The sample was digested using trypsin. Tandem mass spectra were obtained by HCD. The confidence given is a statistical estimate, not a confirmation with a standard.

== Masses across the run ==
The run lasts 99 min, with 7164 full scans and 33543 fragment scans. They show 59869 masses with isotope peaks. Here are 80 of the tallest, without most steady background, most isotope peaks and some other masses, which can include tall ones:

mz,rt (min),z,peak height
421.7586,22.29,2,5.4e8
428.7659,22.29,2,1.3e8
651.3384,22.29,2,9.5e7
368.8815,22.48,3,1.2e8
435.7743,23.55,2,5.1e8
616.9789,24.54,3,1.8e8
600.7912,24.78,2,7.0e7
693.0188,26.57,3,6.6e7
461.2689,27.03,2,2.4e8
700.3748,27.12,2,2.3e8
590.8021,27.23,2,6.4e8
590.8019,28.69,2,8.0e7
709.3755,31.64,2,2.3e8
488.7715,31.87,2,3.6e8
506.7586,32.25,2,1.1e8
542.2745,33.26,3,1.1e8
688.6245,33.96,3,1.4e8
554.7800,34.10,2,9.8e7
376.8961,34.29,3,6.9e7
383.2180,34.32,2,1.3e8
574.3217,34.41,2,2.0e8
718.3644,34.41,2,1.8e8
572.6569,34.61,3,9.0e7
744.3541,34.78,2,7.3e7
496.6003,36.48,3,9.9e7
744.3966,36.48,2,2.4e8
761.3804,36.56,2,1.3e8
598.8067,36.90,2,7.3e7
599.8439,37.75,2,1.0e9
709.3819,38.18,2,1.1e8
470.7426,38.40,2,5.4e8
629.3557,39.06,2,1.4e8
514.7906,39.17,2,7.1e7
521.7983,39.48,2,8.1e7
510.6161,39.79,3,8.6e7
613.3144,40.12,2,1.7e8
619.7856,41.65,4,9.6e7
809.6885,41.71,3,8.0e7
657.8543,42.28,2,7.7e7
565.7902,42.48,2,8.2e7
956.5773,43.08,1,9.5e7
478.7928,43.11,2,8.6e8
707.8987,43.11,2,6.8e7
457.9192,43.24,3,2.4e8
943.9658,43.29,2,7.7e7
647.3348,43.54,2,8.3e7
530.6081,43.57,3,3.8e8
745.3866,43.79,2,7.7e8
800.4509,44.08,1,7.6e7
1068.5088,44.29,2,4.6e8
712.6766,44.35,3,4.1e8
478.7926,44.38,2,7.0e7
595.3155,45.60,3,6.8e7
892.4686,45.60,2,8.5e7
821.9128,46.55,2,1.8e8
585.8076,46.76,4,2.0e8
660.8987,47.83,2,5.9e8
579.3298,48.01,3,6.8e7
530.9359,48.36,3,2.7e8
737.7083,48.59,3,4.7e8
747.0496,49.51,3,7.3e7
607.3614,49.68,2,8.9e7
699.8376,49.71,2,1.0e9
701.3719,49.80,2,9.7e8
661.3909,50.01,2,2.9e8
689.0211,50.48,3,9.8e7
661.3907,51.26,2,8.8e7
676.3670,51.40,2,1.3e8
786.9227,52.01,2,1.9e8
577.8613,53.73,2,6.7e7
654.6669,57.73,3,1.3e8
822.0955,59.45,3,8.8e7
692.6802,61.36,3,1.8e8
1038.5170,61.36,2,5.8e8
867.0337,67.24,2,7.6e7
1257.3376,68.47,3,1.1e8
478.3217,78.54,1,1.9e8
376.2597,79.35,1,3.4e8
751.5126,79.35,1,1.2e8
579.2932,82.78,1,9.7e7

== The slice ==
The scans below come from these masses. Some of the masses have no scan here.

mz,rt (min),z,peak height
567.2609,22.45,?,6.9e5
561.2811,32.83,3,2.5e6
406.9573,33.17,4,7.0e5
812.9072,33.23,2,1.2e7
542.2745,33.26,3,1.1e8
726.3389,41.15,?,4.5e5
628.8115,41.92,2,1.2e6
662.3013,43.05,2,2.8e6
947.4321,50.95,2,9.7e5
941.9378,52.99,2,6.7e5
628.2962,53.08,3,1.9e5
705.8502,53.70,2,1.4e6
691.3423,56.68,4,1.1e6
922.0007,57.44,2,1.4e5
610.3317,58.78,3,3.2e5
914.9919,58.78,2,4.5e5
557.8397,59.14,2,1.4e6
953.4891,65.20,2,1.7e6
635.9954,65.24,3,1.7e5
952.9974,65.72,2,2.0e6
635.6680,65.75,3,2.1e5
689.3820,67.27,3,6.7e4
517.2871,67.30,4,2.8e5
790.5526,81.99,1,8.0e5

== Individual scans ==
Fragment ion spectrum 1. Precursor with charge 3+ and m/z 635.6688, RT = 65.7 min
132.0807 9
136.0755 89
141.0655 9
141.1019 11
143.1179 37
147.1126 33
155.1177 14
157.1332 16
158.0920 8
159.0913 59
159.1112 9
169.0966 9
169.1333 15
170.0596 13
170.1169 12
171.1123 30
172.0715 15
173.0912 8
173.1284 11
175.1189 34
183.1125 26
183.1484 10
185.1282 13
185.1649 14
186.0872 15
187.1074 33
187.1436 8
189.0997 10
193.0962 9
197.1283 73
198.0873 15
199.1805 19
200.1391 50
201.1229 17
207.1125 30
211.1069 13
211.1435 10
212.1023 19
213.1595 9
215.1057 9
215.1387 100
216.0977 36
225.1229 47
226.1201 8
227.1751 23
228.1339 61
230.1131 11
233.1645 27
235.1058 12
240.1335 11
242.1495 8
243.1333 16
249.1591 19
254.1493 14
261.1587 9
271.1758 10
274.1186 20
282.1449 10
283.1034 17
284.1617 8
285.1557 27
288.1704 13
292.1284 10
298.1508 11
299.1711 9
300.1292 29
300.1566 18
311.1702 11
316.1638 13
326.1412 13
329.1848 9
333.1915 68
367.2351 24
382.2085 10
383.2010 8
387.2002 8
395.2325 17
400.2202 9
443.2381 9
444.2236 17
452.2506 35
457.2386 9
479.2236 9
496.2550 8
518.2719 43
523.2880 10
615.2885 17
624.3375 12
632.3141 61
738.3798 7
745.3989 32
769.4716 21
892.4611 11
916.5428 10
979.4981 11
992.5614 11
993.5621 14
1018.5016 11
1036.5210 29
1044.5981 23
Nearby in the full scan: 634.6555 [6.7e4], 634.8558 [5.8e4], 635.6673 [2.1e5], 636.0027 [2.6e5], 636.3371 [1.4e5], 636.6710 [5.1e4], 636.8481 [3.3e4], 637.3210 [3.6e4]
Assignments: y(1) +K = 147.1126; y(2) +W = 333.1915; y(4) +GQ = 518.2719; y(5) +N = 632.3141; y(6) +I = 745.3989; y(7) +F = 892.4611; y(8) +S = 979.4981; y(9) +G = 1036.5210; b(2) +EI = 243.1333; b(3) +G = 300.1566; y(2)-NH3 = 316.1638; y(3)-H2O = 443.2381; y(3)-NH3 = 444.2236; y(5)-NH3 = 615.2885; y(9)-H2O = 1018.5016; b(2)-H2O = 225.1229; b(3)-H2O = 282.1449; b(4)-H2O = 395.2325; b(5)-H2O = 452.2506; b(6)-H2O = 523.2880; b(7)-H2O = 624.3375; b(8)-H2O = 738.3798; a(2) = 215.1387; internal GAT-H2O = 212.1023; internal GLG = 228.1339; internal GAT = 230.1131; internal LGA = 242.1495; internal GSF-H2O = 274.1186; internal NIG = 285.1557; internal GSF = 292.1284; internal GLGA = 299.1711; internal NGQ = 300.1292; internal ATNI = 400.2202; Imm-W = 159.0913
Best hit: EIGLGATNIGSFINGQWK
Est. probability: 99%

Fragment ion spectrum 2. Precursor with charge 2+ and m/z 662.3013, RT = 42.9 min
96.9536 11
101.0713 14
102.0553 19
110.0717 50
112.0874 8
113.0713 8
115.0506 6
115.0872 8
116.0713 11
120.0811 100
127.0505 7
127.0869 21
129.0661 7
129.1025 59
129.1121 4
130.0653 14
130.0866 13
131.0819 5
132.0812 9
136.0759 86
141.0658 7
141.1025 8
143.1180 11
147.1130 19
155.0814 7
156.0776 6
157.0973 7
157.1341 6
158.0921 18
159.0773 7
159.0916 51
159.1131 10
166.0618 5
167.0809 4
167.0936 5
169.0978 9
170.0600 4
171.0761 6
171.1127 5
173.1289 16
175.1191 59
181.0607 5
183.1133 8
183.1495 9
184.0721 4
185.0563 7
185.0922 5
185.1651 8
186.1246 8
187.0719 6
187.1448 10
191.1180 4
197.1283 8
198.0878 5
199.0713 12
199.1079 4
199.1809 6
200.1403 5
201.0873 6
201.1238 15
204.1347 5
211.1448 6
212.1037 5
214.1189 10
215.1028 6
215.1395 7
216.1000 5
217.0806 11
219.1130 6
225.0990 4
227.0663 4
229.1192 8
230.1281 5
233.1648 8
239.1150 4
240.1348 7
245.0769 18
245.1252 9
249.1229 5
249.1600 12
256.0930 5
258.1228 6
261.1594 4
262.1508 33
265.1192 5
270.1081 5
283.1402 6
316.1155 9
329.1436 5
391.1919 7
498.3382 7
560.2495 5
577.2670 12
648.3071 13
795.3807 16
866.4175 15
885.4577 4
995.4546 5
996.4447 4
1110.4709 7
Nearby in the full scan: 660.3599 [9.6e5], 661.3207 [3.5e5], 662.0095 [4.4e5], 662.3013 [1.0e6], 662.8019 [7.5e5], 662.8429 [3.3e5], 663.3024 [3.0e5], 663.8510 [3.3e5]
Assignments: y(1) +R = 175.1191; y(2) +S = 262.1508; y(3) +E = 391.1919; y(4) +W = 577.2670; y(5) +A = 648.3071; y(6) +F = 795.3807; y(7) +A = 866.4175; y(8) +E = 995.4546; y(9) +D = 1110.4709; b(2) +GG = 115.0506; b(3) +V = 214.1189; b(4) +D = 329.1436; y(1)-NH3 = 158.0921; y(2)-NH3 = 245.1252; y(4)-NH3 = 560.2495; a(3) = 186.1246; internal DEA = 316.1155; Imm-E = 102.0553; Imm-R-NH3 = 112.0874; Imm-F = 120.0811; Imm-R = 129.1121; Imm-W = 159.0916
Best hit: GGVDEAFAWESR
Est. probability: 99%

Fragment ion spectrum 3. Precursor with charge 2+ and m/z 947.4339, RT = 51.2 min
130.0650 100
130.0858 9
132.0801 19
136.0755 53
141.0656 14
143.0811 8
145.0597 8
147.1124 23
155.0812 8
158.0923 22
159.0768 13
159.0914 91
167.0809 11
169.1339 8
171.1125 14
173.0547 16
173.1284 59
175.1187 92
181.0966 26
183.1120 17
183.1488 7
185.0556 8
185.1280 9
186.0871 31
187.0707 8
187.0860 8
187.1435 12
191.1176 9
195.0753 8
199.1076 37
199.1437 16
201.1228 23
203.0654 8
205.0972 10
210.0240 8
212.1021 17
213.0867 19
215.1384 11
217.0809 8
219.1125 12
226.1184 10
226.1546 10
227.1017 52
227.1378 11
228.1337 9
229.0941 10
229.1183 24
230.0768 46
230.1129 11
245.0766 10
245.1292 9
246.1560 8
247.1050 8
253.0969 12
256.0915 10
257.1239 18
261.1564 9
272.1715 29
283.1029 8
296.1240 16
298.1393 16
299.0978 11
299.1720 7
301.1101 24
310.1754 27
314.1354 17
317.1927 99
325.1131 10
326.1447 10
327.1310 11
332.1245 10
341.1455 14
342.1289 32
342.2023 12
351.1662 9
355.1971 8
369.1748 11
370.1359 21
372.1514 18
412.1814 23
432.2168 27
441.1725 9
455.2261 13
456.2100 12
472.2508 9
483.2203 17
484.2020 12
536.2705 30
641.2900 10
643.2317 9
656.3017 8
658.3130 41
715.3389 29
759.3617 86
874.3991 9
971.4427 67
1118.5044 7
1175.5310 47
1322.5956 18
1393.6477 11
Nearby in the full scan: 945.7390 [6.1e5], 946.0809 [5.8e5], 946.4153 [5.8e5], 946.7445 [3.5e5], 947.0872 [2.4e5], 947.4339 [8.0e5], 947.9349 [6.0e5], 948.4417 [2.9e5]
Assignments: y(1) +R = 175.1187; y(2) +A = 246.1560; y(3) +A = 317.1927; y(4) +D = 432.2168; y(6) +PE = 658.3130; y(7) +T = 759.3617; y(9) +PD = 971.4427; y(10) +F = 1118.5044; y(11) +G = 1175.5310; y(12) +F = 1322.5956; y(13) +A = 1393.6477; b(2) +SI = 201.1228; y(1)-NH3 = 158.0923; y(6)-NH3 = 641.2900; b(2)-H2O = 183.1120; b(3)-H2O = 298.1393; b(5)-H2O = 412.1814; b(6)-H2O = 483.2203; a(2) = 173.1284; internal GGA = 186.0871; internal DGG = 230.0768; internal GGAA = 257.1239; internal PDT-H2O = 296.1240; internal PDT = 314.1354; internal PED = 342.1289; internal PEDAA = 484.2020
Best hit: SIDGGAAFGFPDTPEDAAR
Est. probability: 99%

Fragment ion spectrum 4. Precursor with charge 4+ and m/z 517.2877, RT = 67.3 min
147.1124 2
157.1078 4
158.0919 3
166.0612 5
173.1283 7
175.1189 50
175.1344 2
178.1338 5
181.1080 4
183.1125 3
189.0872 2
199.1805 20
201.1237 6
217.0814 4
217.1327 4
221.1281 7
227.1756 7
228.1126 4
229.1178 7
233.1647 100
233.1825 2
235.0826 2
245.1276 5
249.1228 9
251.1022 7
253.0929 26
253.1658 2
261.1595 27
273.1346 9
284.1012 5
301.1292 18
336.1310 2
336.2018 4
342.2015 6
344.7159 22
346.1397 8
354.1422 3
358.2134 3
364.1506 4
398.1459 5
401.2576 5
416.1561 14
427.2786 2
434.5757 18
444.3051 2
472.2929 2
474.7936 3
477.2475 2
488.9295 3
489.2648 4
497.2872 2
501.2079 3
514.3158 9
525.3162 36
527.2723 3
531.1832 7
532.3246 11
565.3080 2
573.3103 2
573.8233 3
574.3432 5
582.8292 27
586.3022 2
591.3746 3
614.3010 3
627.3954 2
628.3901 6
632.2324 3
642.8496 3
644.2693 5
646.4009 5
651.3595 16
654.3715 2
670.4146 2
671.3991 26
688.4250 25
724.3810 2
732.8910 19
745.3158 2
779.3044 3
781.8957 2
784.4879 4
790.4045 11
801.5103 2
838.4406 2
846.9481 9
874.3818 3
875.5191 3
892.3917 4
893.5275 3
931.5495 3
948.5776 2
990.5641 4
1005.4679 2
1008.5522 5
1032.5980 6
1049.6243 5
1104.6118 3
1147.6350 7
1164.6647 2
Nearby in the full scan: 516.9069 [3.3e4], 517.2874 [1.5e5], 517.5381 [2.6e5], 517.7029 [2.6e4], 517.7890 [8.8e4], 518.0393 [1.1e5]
Assignments: y(1) +R = 175.1189; y(3) +LR = 444.3051; y(4) +F = 591.3746; y(5) +P = 688.4250; y(5)(2+) = 344.7159; y(6) +I = 801.5103; y(6)(2+) = 401.2576; y(7) +F = 948.5776; y(7)(2+) = 474.7936; y(8) +T = 1049.6243; y(8)(2+) = 525.3162; y(9)(2+) +D = 582.8292; y(10)(2+) +H = 651.3595; y(10)(3+) = 434.5757; y(11)(2+) +Y = 732.8910; y(11)(3+) = 488.9295; y(12)(2+) +D = 790.4045; y(12)(3+) = 527.2723; y(13)(2+) +L = 846.9481; b(2) +LF = 261.1595; y(1)-H2O = 157.1078; y(1)-NH3 = 158.0919; y(3)-NH3 = 427.2786; y(4)-NH3 = 574.3432; y(5)-NH3 = 671.3991; y(5)-NH3(2+) = 336.2018; y(6)-NH3 = 784.4879; y(7)-NH3 = 931.5495; y(8)-NH3 = 1032.5980; y(9)-NH3 = 1147.6350; y(9)-H2O(2+) = 573.8233; y(10)-NH3(2+) = 642.8496; y(11)-NH3(2+) = 724.3810; y(12)-NH3(2+) = 781.8957; y(13)-NH3(2+) = 838.4406; a(2) = 233.1647; internal DT-CO = 189.0872; internal IL-CO = 199.1805; internal LD-CO = 201.1237; internal DT = 217.0814; internal PF-CO = 217.1327; internal TF-CO = 221.1281; internal IL = 227.1756; internal LD = 229.1178; internal PF = 245.1276; internal TF = 249.1228; internal HD = 253.0929; internal YH-CO = 273.1346; internal YH = 301.1292; internal HDT-H2O = 336.1310; internal ILD = 342.2015; internal DTF-H2O = 346.1397; internal HDT = 354.1422; internal FIP = 358.2134; internal DTF = 364.1506; internal DYH = 416.1561; internal HDTF = 501.2079; internal PFLR = 514.3158; internal DYHD = 531.1832; y(11)(3+)+i = 489.2648
Best hit: LFILDYHDTFIPFLRR
Est. probability: 99%

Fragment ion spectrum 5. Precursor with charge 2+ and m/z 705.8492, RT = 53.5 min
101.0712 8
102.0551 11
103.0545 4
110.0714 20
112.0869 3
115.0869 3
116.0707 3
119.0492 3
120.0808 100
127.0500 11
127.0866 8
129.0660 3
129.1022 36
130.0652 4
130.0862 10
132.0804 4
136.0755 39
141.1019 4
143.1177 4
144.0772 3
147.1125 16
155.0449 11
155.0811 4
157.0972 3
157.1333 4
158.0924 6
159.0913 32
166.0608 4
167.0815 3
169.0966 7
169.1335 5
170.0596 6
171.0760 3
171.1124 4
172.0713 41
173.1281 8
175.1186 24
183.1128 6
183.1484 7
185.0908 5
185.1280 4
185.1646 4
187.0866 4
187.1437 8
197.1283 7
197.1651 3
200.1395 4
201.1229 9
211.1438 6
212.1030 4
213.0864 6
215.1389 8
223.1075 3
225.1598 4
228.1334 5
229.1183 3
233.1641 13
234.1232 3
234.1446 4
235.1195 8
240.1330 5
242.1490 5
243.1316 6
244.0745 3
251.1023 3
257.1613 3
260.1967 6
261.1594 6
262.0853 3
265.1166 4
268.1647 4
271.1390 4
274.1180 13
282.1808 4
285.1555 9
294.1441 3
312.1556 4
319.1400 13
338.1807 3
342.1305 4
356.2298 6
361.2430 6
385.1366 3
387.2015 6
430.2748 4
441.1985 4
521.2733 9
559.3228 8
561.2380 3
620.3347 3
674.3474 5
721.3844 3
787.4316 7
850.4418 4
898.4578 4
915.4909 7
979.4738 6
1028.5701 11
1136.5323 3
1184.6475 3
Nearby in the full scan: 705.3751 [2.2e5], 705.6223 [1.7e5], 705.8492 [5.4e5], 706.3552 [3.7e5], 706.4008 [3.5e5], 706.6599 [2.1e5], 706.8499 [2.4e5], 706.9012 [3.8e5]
Assignments: y(1) +K = 147.1125; y(2) +L = 260.1967; y(3) +T = 361.2430; y(4) +C[+57.0215] = 521.2733; y(5) +V = 620.3347; y(6) +T = 721.3844; y(7) +E = 850.4418; y(8) +E = 979.4738; b(2) +GN = 172.0713; b(3) +F = 319.1400; y(1)-H2O = 129.1022; y(1)-NH3 = 130.0862; b(2)-NH3 = 155.0449; a(2) = 144.0772; Imm-E = 102.0551; Imm-F = 120.0808
Best hit: GNFLEETVC[+57.0215]TLK
Est. probability: 99%
Looks chimeric with: GGIGVIQIDEAALR, charge 2, m/z 706.40; its peaks: y(1) = 175.1186; b(3) = 228.1334; b(4) = 285.1555; y(4) = 430.2748; y(5) = 559.3228; y(6) = 674.3474; y(7) = 787.4316; y(8) = 915.4909; y(9) = 1028.5701

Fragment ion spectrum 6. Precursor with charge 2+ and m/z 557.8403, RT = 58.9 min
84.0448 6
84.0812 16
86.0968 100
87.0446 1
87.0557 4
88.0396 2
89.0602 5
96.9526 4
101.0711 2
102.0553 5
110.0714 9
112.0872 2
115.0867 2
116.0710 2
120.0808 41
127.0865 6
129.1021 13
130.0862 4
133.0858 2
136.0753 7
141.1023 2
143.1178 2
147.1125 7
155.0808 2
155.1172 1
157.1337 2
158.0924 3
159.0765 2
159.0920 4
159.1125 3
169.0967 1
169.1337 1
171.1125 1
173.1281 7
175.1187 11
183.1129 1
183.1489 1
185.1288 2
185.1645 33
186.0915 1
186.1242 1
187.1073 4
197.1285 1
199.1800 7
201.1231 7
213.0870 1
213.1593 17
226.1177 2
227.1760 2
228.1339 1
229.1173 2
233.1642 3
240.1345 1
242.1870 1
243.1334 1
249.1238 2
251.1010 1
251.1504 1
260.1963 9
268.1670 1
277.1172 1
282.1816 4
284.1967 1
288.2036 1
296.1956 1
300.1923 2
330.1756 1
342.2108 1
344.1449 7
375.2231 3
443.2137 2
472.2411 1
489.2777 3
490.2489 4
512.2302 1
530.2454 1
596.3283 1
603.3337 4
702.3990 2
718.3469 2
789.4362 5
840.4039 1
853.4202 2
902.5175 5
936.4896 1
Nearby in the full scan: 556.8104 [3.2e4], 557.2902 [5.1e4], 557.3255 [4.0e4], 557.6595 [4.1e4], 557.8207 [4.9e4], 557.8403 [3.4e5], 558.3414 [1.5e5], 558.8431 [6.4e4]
Assignments: y(1) +K = 147.1125; y(2) +L = 260.1963; y(3) +D = 375.2231; y(4) +D = 490.2489; y(5) +L = 603.3337; y(6) +V = 702.3990; y(7) +S = 789.4362; y(8) +L = 902.5175; b(2) +VL = 213.1593; y(1)-H2O = 129.1021; y(1)-NH3 = 130.0862; y(2)-H2O = 242.1870; y(4)-H2O = 472.2411; a(2) = 185.1645; internal SV-CO = 159.1125; internal SV-H2O = 169.0967; internal LS-CO = 173.1281; internal LS-H2O = 183.1129; internal SV = 187.1073; internal LL-CO = 199.1800; internal LS = 201.1231; internal LL = 227.1760; internal LD = 229.1173; internal LSV-H2O = 282.1816; internal LSV = 300.1923; internal LDD = 344.1449; internal VLDD = 443.2137; Imm-K-NH3 = 84.0812; Imm-L/I = 86.0968; Imm-D = 88.0396
Best hit: VLLSVLDDLK
Est. probability: 99%

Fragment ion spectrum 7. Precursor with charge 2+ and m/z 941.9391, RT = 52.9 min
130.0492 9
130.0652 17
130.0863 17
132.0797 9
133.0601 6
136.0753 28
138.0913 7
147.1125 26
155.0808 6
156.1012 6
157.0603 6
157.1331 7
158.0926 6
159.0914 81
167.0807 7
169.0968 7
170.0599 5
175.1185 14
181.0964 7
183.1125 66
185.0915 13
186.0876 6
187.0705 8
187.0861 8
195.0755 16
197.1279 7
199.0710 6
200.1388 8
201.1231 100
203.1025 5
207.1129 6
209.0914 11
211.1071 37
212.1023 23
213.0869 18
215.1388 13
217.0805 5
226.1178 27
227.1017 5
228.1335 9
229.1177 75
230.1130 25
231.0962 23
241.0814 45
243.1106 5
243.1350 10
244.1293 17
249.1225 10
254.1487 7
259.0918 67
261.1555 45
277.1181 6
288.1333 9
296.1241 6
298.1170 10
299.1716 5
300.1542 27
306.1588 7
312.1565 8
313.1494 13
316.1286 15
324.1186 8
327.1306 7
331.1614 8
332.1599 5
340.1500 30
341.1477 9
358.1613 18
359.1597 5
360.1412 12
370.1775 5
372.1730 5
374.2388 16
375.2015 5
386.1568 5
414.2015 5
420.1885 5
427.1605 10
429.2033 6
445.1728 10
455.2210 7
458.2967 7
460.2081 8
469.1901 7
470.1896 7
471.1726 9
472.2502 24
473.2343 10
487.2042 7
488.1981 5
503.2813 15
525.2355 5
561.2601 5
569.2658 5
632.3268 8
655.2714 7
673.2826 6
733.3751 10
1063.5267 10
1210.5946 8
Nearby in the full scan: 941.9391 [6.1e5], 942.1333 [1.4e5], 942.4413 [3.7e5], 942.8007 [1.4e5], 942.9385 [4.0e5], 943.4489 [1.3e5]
Assignments: y(1) +K = 147.1125; y(2) +N = 261.1555; y(3) +L = 374.2388; y(4) +E = 503.2813; y(5) +E = 632.3268; y(6) +T = 733.3751; y(9) +TTQ = 1063.5267; y(10) +F = 1210.5946; b(2) +EV = 229.1177; b(3) +E = 358.1613; b(4) +Q[+0.9840] = 487.2042; b(5) +W = 673.2826; y(1)-NH3 = 130.0863; y(2)-NH3 = 244.1293; y(8)-NH3(2+) = 473.2343; b(2)-H2O = 211.1071; b(3)-H2O = 340.1500; b(4)-H2O = 469.1901; b(5)-H2O = 655.2714; a(2) = 201.1231; internal TTQ-H2O = 313.1494; internal TTQ = 331.1614; internal TEE = 360.1412; internal EQ[+0.9840]W-H2O = 427.1605; internal EQ[+0.9840]W = 445.1728; internal QTEE = 488.1981; Imm-W = 159.0914
Best hit: EVEQ[+0.9840]WFTTQTEELNK
Est. probability: 99%

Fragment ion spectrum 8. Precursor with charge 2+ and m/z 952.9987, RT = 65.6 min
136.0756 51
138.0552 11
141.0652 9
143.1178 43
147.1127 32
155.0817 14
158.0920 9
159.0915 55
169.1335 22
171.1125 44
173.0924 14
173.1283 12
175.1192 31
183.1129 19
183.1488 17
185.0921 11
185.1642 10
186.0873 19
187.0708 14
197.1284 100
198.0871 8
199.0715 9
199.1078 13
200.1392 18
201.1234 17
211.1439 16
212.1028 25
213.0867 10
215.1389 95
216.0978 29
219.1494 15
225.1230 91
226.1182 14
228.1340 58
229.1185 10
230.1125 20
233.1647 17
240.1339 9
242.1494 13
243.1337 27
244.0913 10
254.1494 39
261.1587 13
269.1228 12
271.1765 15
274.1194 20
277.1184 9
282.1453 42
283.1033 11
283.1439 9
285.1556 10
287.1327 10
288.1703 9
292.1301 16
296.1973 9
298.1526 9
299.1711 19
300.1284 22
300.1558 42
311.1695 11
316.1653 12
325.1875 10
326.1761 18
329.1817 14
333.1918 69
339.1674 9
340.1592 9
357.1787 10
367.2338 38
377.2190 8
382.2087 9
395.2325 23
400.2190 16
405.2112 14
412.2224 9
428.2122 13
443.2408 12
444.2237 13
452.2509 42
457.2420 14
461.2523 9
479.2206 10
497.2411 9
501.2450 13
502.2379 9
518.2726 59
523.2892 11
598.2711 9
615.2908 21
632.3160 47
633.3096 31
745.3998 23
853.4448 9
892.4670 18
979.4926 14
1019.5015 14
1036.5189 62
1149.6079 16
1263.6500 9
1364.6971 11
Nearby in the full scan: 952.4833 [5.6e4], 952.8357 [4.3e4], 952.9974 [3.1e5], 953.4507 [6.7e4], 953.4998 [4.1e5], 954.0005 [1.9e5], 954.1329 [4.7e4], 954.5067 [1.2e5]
Same neutral mass as scan 1, in a different charge state and at about the same time. Recurring here: that scan's y(1), y(2), y(4), y(5), y(6), y(7), y(8) and y(9).
Assignments: y(1) +K = 147.1127; y(2) +W = 333.1918; y(3) +Q = 461.2523; y(4) +G = 518.2726; y(5) +N = 632.3160; y(6) +I = 745.3998; y(7) +F = 892.4670; y(8) +S = 979.4926; y(9) +G = 1036.5189; y(10) +I = 1149.6079; y(11) +N = 1263.6500; y(12) +T = 1364.6971; b(2) +EI = 243.1337; b(3) +G = 300.1558; y(2)-NH3 = 316.1653; y(3)-H2O = 443.2408; y(3)-NH3 = 444.2237; y(4)-NH3 = 501.2450; y(5)-NH3 = 615.2908; y(9)-NH3 = 1019.5015; b(2)-H2O = 225.1230; b(3)-H2O = 282.1453; b(4)-H2O = 395.2325; b(5)-H2O = 452.2509; b(6)-H2O = 523.2892; a(2) = 215.1389; internal IG-CO = 143.1178; internal AT-H2O = 155.0817; internal GQ-CO = 158.0920; internal IG = 171.1125; internal AT = 173.0924; internal GQ = 186.0873; internal TN-H2O = 198.0871; internal NI-CO = 200.1392; internal GAT-H2O = 212.1028; internal TN = 216.0978; internal NI = 228.1340; internal GAT = 230.1125; internal FI-CO = 233.1647; internal LGA = 242.1494; internal FI = 261.1587; internal ATN-H2O = 269.1228; internal GSF-H2O = 274.1194; internal NIG = 285.1556; internal ATN = 287.1327; internal GSF = 292.1301; internal GLGA = 299.1711; internal NGQ = 300.1284; internal TNI-H2O = 311.1695; internal TNI = 329.1817; internal ATNI = 400.2190; internal IGSF = 405.2112; Imm-W = 159.0915
Best hit: EIGLGATNIGSFINGQWK
Est. probability: 99%

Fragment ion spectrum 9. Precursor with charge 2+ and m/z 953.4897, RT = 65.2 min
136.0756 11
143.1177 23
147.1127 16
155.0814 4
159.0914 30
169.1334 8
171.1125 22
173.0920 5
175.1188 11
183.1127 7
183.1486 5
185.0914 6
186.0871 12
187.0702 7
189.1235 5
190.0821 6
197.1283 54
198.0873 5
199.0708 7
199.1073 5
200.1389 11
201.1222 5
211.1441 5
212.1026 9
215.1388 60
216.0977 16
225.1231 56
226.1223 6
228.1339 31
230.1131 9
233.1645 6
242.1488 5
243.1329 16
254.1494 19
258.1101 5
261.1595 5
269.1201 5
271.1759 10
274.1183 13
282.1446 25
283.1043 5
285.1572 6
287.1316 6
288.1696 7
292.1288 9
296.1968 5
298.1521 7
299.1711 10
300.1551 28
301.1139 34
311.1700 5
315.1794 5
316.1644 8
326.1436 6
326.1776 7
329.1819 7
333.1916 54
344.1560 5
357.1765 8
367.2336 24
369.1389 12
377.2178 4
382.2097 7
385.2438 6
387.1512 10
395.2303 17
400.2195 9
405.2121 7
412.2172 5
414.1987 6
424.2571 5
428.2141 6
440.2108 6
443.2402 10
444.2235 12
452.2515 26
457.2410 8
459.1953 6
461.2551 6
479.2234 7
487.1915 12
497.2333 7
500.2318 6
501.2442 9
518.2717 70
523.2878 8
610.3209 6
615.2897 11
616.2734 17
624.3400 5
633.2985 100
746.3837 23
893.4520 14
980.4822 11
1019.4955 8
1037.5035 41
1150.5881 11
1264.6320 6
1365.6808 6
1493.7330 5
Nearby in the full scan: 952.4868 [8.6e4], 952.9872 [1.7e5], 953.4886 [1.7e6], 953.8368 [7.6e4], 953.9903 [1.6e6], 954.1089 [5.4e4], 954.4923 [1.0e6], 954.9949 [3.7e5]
Compared with scan 1, the neutral mass is about 0.98 Da heavier. The peaks in common include that scan's b(2), b(3), y(1), y(2) and y(4). Moved by the same mass: that scan's y(5) to 633.2985, y(6) to 746.3837, y(7) to 893.4520, y(8) to 980.4822, y(9) to 1037.5035.
Assignments: y(1) +K = 147.1127; y(2) +W = 333.1916; y(3) +Q = 461.2551; y(4) +G = 518.2717; y(5) +N[+0.9840] = 633.2985; y(6) +I = 746.3837; y(7) +F = 893.4520; y(8) +S = 980.4822; y(9) +G = 1037.5035; y(10) +I = 1150.5881; y(11) +N = 1264.6320; y(12) +T = 1365.6808; y(14) +GA = 1493.7330; b(2) +EI = 243.1329; b(3) +G = 300.1551; y(2)-H2O = 315.1794; y(2)-NH3 = 316.1644; y(3)-H2O = 443.2402; y(3)-NH3 = 444.2235; y(4)-NH3 = 501.2442; y(5)-NH3 = 616.2734; y(9)-H2O = 1019.4955; b(2)-H2O = 225.1231; b(3)-H2O = 282.1446; b(4)-H2O = 395.2303; b(5)-H2O = 452.2515; b(6)-H2O = 523.2878; b(7)-H2O = 624.3400; a(2) = 215.1388; internal IG-CO = 143.1177; internal AT-H2O = 155.0814; internal IG = 171.1125; internal AT = 173.0920; internal GQ = 186.0871; internal TN-H2O = 198.0873; internal NI-CO = 200.1389; internal GAT-H2O = 212.1026; internal TN = 216.0977; internal NI = 228.1339; internal GAT = 230.1131; internal FI-CO = 233.1645; internal LGA = 242.1488; internal FI = 261.1595; internal GSF-H2O = 274.1183; internal NIG = 285.1572; internal GSF = 292.1288; internal GLGA = 299.1711; internal N[+0.9840]GQ = 301.1139; internal TNI-H2O = 311.1700; internal TNI = 329.1819; internal GATN = 344.1560; internal ATNI = 400.2195; internal IGSF = 405.2121; internal IN[+0.9840]GQ = 414.1987; internal N[+0.9840]GQW = 487.1915; Imm-W = 159.0914
Best hit: EIGLGATNIGSFIN[+0.9840]GQWK
Est. probability: 99%

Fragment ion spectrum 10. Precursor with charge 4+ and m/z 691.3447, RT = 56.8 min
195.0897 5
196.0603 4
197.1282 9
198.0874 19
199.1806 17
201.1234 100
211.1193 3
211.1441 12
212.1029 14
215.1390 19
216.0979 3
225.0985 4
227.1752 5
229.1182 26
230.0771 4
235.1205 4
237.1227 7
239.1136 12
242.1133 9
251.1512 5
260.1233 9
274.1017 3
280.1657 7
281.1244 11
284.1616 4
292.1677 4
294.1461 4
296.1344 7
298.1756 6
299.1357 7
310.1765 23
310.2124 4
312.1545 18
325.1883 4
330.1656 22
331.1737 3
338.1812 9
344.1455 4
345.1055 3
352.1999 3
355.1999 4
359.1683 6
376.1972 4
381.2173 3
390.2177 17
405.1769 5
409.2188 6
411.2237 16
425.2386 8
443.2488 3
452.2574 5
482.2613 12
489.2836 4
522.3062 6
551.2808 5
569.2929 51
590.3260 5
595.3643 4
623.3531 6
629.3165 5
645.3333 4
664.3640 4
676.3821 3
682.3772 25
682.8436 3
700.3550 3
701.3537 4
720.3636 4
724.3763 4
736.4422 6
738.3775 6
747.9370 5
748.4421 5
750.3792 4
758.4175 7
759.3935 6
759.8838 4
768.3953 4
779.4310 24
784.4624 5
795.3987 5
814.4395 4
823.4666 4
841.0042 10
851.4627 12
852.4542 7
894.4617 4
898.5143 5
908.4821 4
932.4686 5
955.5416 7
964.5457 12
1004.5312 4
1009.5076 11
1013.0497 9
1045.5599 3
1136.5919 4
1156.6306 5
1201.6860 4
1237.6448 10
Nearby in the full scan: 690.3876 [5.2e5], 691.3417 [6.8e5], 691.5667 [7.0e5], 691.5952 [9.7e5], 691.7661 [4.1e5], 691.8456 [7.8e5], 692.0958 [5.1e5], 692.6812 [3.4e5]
Assignments: none made
Best hit: none found

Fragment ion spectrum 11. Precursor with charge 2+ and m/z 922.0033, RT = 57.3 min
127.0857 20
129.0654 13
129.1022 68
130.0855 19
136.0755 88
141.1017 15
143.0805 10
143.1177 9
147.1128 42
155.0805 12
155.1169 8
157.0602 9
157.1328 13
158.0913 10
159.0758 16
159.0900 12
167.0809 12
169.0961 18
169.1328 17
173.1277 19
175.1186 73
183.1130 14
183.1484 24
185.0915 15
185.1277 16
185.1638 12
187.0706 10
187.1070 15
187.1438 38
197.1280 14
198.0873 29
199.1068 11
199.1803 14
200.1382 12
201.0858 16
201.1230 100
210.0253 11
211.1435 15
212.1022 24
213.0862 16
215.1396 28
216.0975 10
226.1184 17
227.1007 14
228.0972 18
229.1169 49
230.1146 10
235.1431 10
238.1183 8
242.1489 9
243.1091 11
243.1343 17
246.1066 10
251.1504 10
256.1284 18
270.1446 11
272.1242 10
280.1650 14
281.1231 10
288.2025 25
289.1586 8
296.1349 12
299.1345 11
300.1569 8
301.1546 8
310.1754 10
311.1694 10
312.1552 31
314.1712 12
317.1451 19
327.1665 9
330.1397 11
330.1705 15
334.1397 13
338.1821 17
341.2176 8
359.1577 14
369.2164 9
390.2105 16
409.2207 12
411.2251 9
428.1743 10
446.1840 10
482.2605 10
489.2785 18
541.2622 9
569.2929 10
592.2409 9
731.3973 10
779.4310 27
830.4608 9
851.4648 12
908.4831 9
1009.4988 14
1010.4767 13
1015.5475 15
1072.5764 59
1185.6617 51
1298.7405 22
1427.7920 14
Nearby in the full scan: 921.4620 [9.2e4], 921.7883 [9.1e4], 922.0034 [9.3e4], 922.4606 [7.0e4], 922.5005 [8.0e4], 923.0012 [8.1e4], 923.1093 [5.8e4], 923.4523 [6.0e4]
Assignments: y(1) +R = 175.1186; y(2) +N = 289.1586; y(3) +T = 390.2105; y(4) +V = 489.2785; y(6) +LE = 731.3973; y(7) +V = 830.4608; y(9) +GQ = 1015.5475; y(10) +G = 1072.5764; y(11) +I = 1185.6617; y(12) +I = 1298.7405; y(13) +E = 1427.7920; b(2) +VS = 187.1070; y(1)-NH3 = 158.0913; b(2)-H2O = 169.0961; b(3)-H2O = 256.1284; b(4)-H2O = 327.1665; internal SAA-H2O = 212.1022; internal SSA-H2O = 228.0972; internal SAA = 230.1146; internal GGQ = 243.1091; internal SSA = 246.1066; internal AAE = 272.1242; internal AEI = 314.1712; internal SSAA = 317.1451; internal QVL = 341.2176; internal SAAE = 359.1577
Best hit: VSSAAEIIGGQVLEVTNR
Est. probability: 99%

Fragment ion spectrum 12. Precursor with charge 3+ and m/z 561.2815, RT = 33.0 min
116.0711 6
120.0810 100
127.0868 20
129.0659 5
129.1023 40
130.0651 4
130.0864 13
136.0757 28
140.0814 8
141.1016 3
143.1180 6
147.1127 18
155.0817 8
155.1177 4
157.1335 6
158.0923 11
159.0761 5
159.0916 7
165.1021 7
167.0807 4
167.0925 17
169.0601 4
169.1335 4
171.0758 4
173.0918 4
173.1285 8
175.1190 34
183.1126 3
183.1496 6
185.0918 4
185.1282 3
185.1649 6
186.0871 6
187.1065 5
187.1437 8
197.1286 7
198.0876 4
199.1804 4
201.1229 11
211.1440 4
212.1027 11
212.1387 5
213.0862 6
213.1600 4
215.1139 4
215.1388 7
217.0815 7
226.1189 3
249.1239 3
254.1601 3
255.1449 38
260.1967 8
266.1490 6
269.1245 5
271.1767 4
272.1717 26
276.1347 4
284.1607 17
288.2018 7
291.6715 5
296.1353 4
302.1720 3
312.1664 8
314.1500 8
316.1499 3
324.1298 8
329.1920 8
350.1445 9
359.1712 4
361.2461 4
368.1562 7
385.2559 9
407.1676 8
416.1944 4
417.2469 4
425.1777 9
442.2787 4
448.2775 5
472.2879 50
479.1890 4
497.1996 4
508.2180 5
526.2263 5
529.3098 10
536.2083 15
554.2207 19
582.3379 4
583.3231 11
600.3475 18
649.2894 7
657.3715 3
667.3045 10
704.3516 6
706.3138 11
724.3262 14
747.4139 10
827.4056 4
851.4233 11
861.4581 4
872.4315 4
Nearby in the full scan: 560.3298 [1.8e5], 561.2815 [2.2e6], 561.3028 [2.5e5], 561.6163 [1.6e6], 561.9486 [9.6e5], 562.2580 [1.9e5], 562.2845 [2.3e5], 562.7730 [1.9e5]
Assignments: y(1) +R = 175.1190; y(2) +P = 272.1717; y(3) +L = 385.2559; y(4) +S = 472.2879; y(5) +Q = 600.3475; y(6) +F = 747.4139; y(7) +N = 861.4581; b(3) +ETH[+57.0215] = 425.1777; b(4) +E = 554.2207; b(5) +L = 667.3045; b(6) +G = 724.3262; b(11)(2+) = 649.2894; y(1)-NH3 = 158.0923; y(2)-H2O = 254.1601; y(2)-NH3 = 255.1449; y(5)-H2O = 582.3379; y(5)-NH3 = 583.3231; y(5)-H2O(2+) = 291.6715; b(2)-H2O = 213.0862; b(3)-H2O = 407.1676; b(4)-H2O = 536.2083; b(6)-H2O = 706.3138; a(4) = 526.2263; internal GP-CO = 127.0868; internal GP = 155.0817; internal SL-CO = 173.1285; internal SL-H2O = 183.1126; internal LP-CO = 183.1496; internal SL = 201.1229; internal LP = 211.1440; internal PN = 212.1027; internal GPN = 269.1245; internal FQ = 276.1347; internal TH[+57.0215] = 296.1353; internal H[+57.0215]E = 324.1298; internal PNF = 359.1712; internal GPNF = 416.1944; Imm-F = 120.0810
Best hit: ETH[+57.0215]ELGPNFQSLPR
Est. probability: 40%
Other candidates: [+57.0215]-ETHELGPNFQSLPR (25%); ETHE[+57.0215]LGPNFQSLPR (5%); E[+57.0215]THELGPNFQSLPR (5%)
The site of the modification is ambiguous.

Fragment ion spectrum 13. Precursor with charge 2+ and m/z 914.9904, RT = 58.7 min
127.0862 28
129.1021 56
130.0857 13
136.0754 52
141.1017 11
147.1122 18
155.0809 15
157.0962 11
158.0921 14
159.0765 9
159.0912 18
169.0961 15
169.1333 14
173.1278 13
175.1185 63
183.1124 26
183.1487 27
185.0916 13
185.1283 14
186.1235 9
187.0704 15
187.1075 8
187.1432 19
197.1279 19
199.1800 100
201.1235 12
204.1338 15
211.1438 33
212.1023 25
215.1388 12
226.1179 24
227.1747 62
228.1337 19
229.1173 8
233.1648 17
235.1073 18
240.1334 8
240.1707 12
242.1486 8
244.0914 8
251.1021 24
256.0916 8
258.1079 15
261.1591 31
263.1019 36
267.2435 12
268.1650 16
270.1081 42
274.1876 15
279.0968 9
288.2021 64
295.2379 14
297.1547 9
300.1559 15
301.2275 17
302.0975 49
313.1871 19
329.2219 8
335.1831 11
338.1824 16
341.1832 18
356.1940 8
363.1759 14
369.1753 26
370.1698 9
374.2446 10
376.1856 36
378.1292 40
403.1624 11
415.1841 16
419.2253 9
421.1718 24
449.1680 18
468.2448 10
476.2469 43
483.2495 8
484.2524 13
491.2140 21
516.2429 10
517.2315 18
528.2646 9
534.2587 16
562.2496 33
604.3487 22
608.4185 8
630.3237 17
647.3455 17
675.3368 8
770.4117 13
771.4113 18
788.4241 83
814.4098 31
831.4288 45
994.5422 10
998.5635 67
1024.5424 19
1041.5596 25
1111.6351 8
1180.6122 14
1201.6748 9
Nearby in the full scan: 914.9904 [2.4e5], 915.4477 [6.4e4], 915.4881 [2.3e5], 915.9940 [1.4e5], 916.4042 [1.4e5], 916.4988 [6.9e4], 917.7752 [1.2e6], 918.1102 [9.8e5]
Assignments: y(1) +K = 147.1122; y(2) +G = 204.1338; y(4) +NT = 419.2253; y(5) +G = 476.2469; y(6) +K[+43.0058] = 647.3455; y(8) +PS = 831.4288; y(10) +PL = 1041.5596; b(2) +LI = 227.1747; b(5) +ADD = 528.2646; b(6) +F = 675.3368; b(7) +L = 788.4241; b(9) +PL = 998.5635; y(1)-H2O = 129.1021; y(1)-NH3 = 130.0857; y(2)-H2O = 186.1235; y(2)-NH3 = 187.1075; y(6)-NH3 = 630.3237; y(8)-NH3 = 814.4098; y(10)-NH3 = 1024.5424; b(7)-H2O = 770.4117; a(2) = 199.1800; internal IAD = 300.1559; internal ADD = 302.0975; internal PSK[+43.0058]-H2O = 338.1824; internal PSK[+43.0058] = 356.1940; internal DFL = 376.1856; internal DDF = 378.1292; internal IADD = 415.1841; internal ADDF = 449.1680; internal DDFL = 491.2140
Best hit: LIADDFLPLPSK[+43.0058]GNTGK
Est. probability: 90%

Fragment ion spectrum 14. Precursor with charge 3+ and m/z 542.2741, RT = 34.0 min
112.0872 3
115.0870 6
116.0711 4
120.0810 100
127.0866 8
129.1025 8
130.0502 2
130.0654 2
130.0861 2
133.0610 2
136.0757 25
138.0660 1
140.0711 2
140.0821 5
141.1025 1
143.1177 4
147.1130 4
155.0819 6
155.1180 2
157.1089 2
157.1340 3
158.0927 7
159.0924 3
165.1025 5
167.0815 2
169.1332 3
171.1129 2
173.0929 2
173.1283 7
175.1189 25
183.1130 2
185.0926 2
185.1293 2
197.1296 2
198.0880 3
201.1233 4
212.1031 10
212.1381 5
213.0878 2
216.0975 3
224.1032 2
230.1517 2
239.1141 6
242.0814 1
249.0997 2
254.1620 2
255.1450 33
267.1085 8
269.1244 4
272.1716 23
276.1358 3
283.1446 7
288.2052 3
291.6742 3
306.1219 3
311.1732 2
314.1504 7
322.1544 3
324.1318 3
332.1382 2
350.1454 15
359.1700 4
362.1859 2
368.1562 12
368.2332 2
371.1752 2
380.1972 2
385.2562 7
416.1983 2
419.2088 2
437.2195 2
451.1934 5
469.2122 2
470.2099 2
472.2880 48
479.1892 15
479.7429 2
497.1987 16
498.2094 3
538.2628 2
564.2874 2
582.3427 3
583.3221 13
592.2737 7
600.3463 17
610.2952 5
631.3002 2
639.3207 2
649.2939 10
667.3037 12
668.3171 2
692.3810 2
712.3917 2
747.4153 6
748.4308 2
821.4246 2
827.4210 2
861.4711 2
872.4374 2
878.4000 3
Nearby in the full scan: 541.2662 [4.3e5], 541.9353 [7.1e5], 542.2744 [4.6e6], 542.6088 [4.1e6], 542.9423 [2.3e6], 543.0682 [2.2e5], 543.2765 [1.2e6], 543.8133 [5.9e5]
Assignments: y(1) +R = 175.1189; y(2) +P = 272.1716; y(3) +L = 385.2562; y(4) +S = 472.2880; y(5) +Q = 600.3463; y(6) +F = 747.4153; b(3) +ETH = 368.1562; b(4) +E = 497.1987; b(4)(2+) = 249.0997; b(6) +LG = 667.3037; b(8) +PN = 878.4000; y(1)-H2O = 157.1089; y(1)-NH3 = 158.0927; y(2)-H2O = 254.1620; y(2)-NH3 = 255.1450; y(3)-NH3 = 368.2332; y(5)-NH3 = 583.3221; y(5)-H2O(2+) = 291.6742; b(2)-H2O = 213.0878; b(3)-H2O = 350.1454; b(4)-H2O = 479.1892; b(5)-H2O = 592.2737; b(6)-H2O = 649.2939; b(12)-H2O(2+) = 668.3171; internal GP-CO = 127.0866; internal LG-CO = 143.1177; internal GP = 155.0819; internal LG = 171.1129; internal SL-CO = 173.1283; internal SL-H2O = 183.1130; internal QS-H2O = 198.0880; internal SL = 201.1233; internal PN = 212.1031; internal QS = 216.0975; internal TH = 239.1141; internal HE = 267.1085; internal GPN = 269.1244; internal FQ = 276.1358; internal PNF = 359.1700; Imm-R-NH3 = 112.0872; Imm-F = 120.0810
Best hit: ETHELGPNFQSLPR
Est. probability: 99%

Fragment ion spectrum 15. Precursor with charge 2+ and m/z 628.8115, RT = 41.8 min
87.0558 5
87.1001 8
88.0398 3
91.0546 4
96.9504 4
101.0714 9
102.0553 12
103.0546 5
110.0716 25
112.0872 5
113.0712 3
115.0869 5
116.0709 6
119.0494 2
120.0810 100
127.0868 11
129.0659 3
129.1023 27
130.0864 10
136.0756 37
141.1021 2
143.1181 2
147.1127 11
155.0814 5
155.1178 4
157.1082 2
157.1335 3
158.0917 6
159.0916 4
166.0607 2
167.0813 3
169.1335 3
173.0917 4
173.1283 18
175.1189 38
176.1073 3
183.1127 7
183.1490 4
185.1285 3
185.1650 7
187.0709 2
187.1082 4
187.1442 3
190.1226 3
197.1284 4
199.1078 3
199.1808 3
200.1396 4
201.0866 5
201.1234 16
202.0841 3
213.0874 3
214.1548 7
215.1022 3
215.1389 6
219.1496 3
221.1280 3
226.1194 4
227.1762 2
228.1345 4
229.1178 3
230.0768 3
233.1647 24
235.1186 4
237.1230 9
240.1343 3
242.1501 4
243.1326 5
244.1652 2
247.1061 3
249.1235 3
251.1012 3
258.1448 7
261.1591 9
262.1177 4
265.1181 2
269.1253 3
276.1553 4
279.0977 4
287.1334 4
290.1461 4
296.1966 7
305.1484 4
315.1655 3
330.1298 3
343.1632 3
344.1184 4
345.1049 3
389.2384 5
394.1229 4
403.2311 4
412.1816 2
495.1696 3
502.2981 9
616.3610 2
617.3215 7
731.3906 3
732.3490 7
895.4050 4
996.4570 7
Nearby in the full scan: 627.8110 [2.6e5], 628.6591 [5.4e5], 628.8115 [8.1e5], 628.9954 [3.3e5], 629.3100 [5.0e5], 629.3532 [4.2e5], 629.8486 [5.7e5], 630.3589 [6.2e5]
Assignments: y(1) +R = 175.1189; y(3) +VE = 403.2311; y(4) +V = 502.2981; y(5) +D = 617.3215; y(6) +D = 732.3490; y(7) +Y = 895.4050; y(8) +T = 996.4570; b(2) +LF = 261.1591; y(1)-H2O = 157.1082; y(1)-NH3 = 158.0917; y(2)-NH3 = 287.1334; a(2) = 233.1647; internal DDV = 330.1298; internal YDD = 394.1229; internal TYDD = 495.1696; Imm-D = 88.0398; Imm-E = 102.0553; Imm-R-NH3 = 112.0872; Imm-F = 120.0810; Imm-Y = 136.0756
Best hit: LFTYDDVVER
Est. probability: 99%

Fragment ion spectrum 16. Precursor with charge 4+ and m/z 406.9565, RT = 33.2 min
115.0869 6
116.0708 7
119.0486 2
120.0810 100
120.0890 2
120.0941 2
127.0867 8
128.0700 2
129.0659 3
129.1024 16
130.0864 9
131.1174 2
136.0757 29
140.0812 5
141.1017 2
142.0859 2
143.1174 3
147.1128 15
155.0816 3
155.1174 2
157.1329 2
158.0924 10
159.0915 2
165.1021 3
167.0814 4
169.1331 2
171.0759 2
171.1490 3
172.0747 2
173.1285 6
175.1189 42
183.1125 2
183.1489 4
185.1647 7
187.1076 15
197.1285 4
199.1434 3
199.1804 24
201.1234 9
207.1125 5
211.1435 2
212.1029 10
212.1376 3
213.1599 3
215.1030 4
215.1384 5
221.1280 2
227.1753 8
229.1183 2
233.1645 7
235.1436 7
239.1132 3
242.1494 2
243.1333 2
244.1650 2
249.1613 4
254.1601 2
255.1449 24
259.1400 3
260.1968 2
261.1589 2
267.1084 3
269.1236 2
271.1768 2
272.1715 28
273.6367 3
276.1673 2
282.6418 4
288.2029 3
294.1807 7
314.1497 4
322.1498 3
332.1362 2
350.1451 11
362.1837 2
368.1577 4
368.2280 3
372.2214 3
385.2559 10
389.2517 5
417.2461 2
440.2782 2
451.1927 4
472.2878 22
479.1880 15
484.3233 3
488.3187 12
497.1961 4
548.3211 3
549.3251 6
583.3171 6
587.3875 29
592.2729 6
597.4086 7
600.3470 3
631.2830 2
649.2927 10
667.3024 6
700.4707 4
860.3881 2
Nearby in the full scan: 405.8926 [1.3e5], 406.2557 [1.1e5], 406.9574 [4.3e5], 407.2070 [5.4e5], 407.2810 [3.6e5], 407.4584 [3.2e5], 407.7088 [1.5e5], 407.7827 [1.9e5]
Same neutral mass as scan 14, at another charge. Shared peaks include that scan's b(3), b(4), b(6), y(1), y(2), y(3), y(4) and y(5).
Assignments: y(1) +R = 175.1189; y(2) +P = 272.1715; y(3) +L = 385.2559; y(4) +S = 472.2878; y(5) +Q = 600.3470; b(3) +ETH = 368.1577; b(4) +E = 497.1961; b(6) +LG = 667.3024; y(1)-NH3 = 158.0924; y(2)-H2O = 254.1601; y(2)-NH3 = 255.1449; y(3)-NH3 = 368.2280; y(5)-NH3 = 583.3171; b(3)-H2O = 350.1451; b(4)-H2O = 479.1880; b(5)-H2O = 592.2729; b(6)-H2O = 649.2927; b(8)-H2O = 860.3881; internal GP-CO = 127.0867; internal GP = 155.0816; internal SL-CO = 173.1285; internal SL-H2O = 183.1125; internal LP-CO = 183.1489; internal SL = 201.1234; internal LP = 211.1435; internal PN = 212.1029; internal EL-CO = 215.1384; internal TH = 239.1132; internal EL = 243.1333; internal HE = 267.1084; internal GPN = 269.1236; Imm-F = 120.0810
Best hit: ETHELGPNFQSLPR
Est. probability: 99%

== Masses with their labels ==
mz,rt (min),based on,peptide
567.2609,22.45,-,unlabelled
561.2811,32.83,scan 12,ETH[+57.0215]ELGPNFQSLPR (only a guess)
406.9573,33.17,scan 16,ETHELGPNFQSLPR
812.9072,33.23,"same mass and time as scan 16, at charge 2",ETHELGPNFQSLPR
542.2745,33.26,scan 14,ETHELGPNFQSLPR
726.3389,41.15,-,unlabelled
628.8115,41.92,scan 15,LFTYDDVVER
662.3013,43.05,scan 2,GGVDEAFAWESR
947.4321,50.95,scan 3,SIDGGAAFGFPDTPEDAAR
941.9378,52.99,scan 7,EVEQ[+0.9840]WFTTQTEELNK
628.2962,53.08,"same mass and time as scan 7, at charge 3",EVEQ[+0.9840]WFTTQTEELNK
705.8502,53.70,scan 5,GNFLEETVC[+57.0215]TLK
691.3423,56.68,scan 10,unlabelled
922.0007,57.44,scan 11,VSSAAEIIGGQVLEVTNR
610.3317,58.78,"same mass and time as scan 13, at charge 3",LIADDFLPLPSK[+43.0058]GNTGK
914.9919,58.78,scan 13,LIADDFLPLPSK[+43.0058]GNTGK
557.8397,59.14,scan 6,VLLSVLDDLK
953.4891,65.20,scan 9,EIGLGATNIGSFIN[+0.9840]GQWK
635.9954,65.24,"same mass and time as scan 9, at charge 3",EIGLGATNIGSFIN[+0.9840]GQWK
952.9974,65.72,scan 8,EIGLGATNIGSFINGQWK
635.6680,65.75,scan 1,EIGLGATNIGSFINGQWK
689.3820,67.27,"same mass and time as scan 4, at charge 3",LFILDYHDTFIPFLRR
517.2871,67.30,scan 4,LFILDYHDTFIPFLRR
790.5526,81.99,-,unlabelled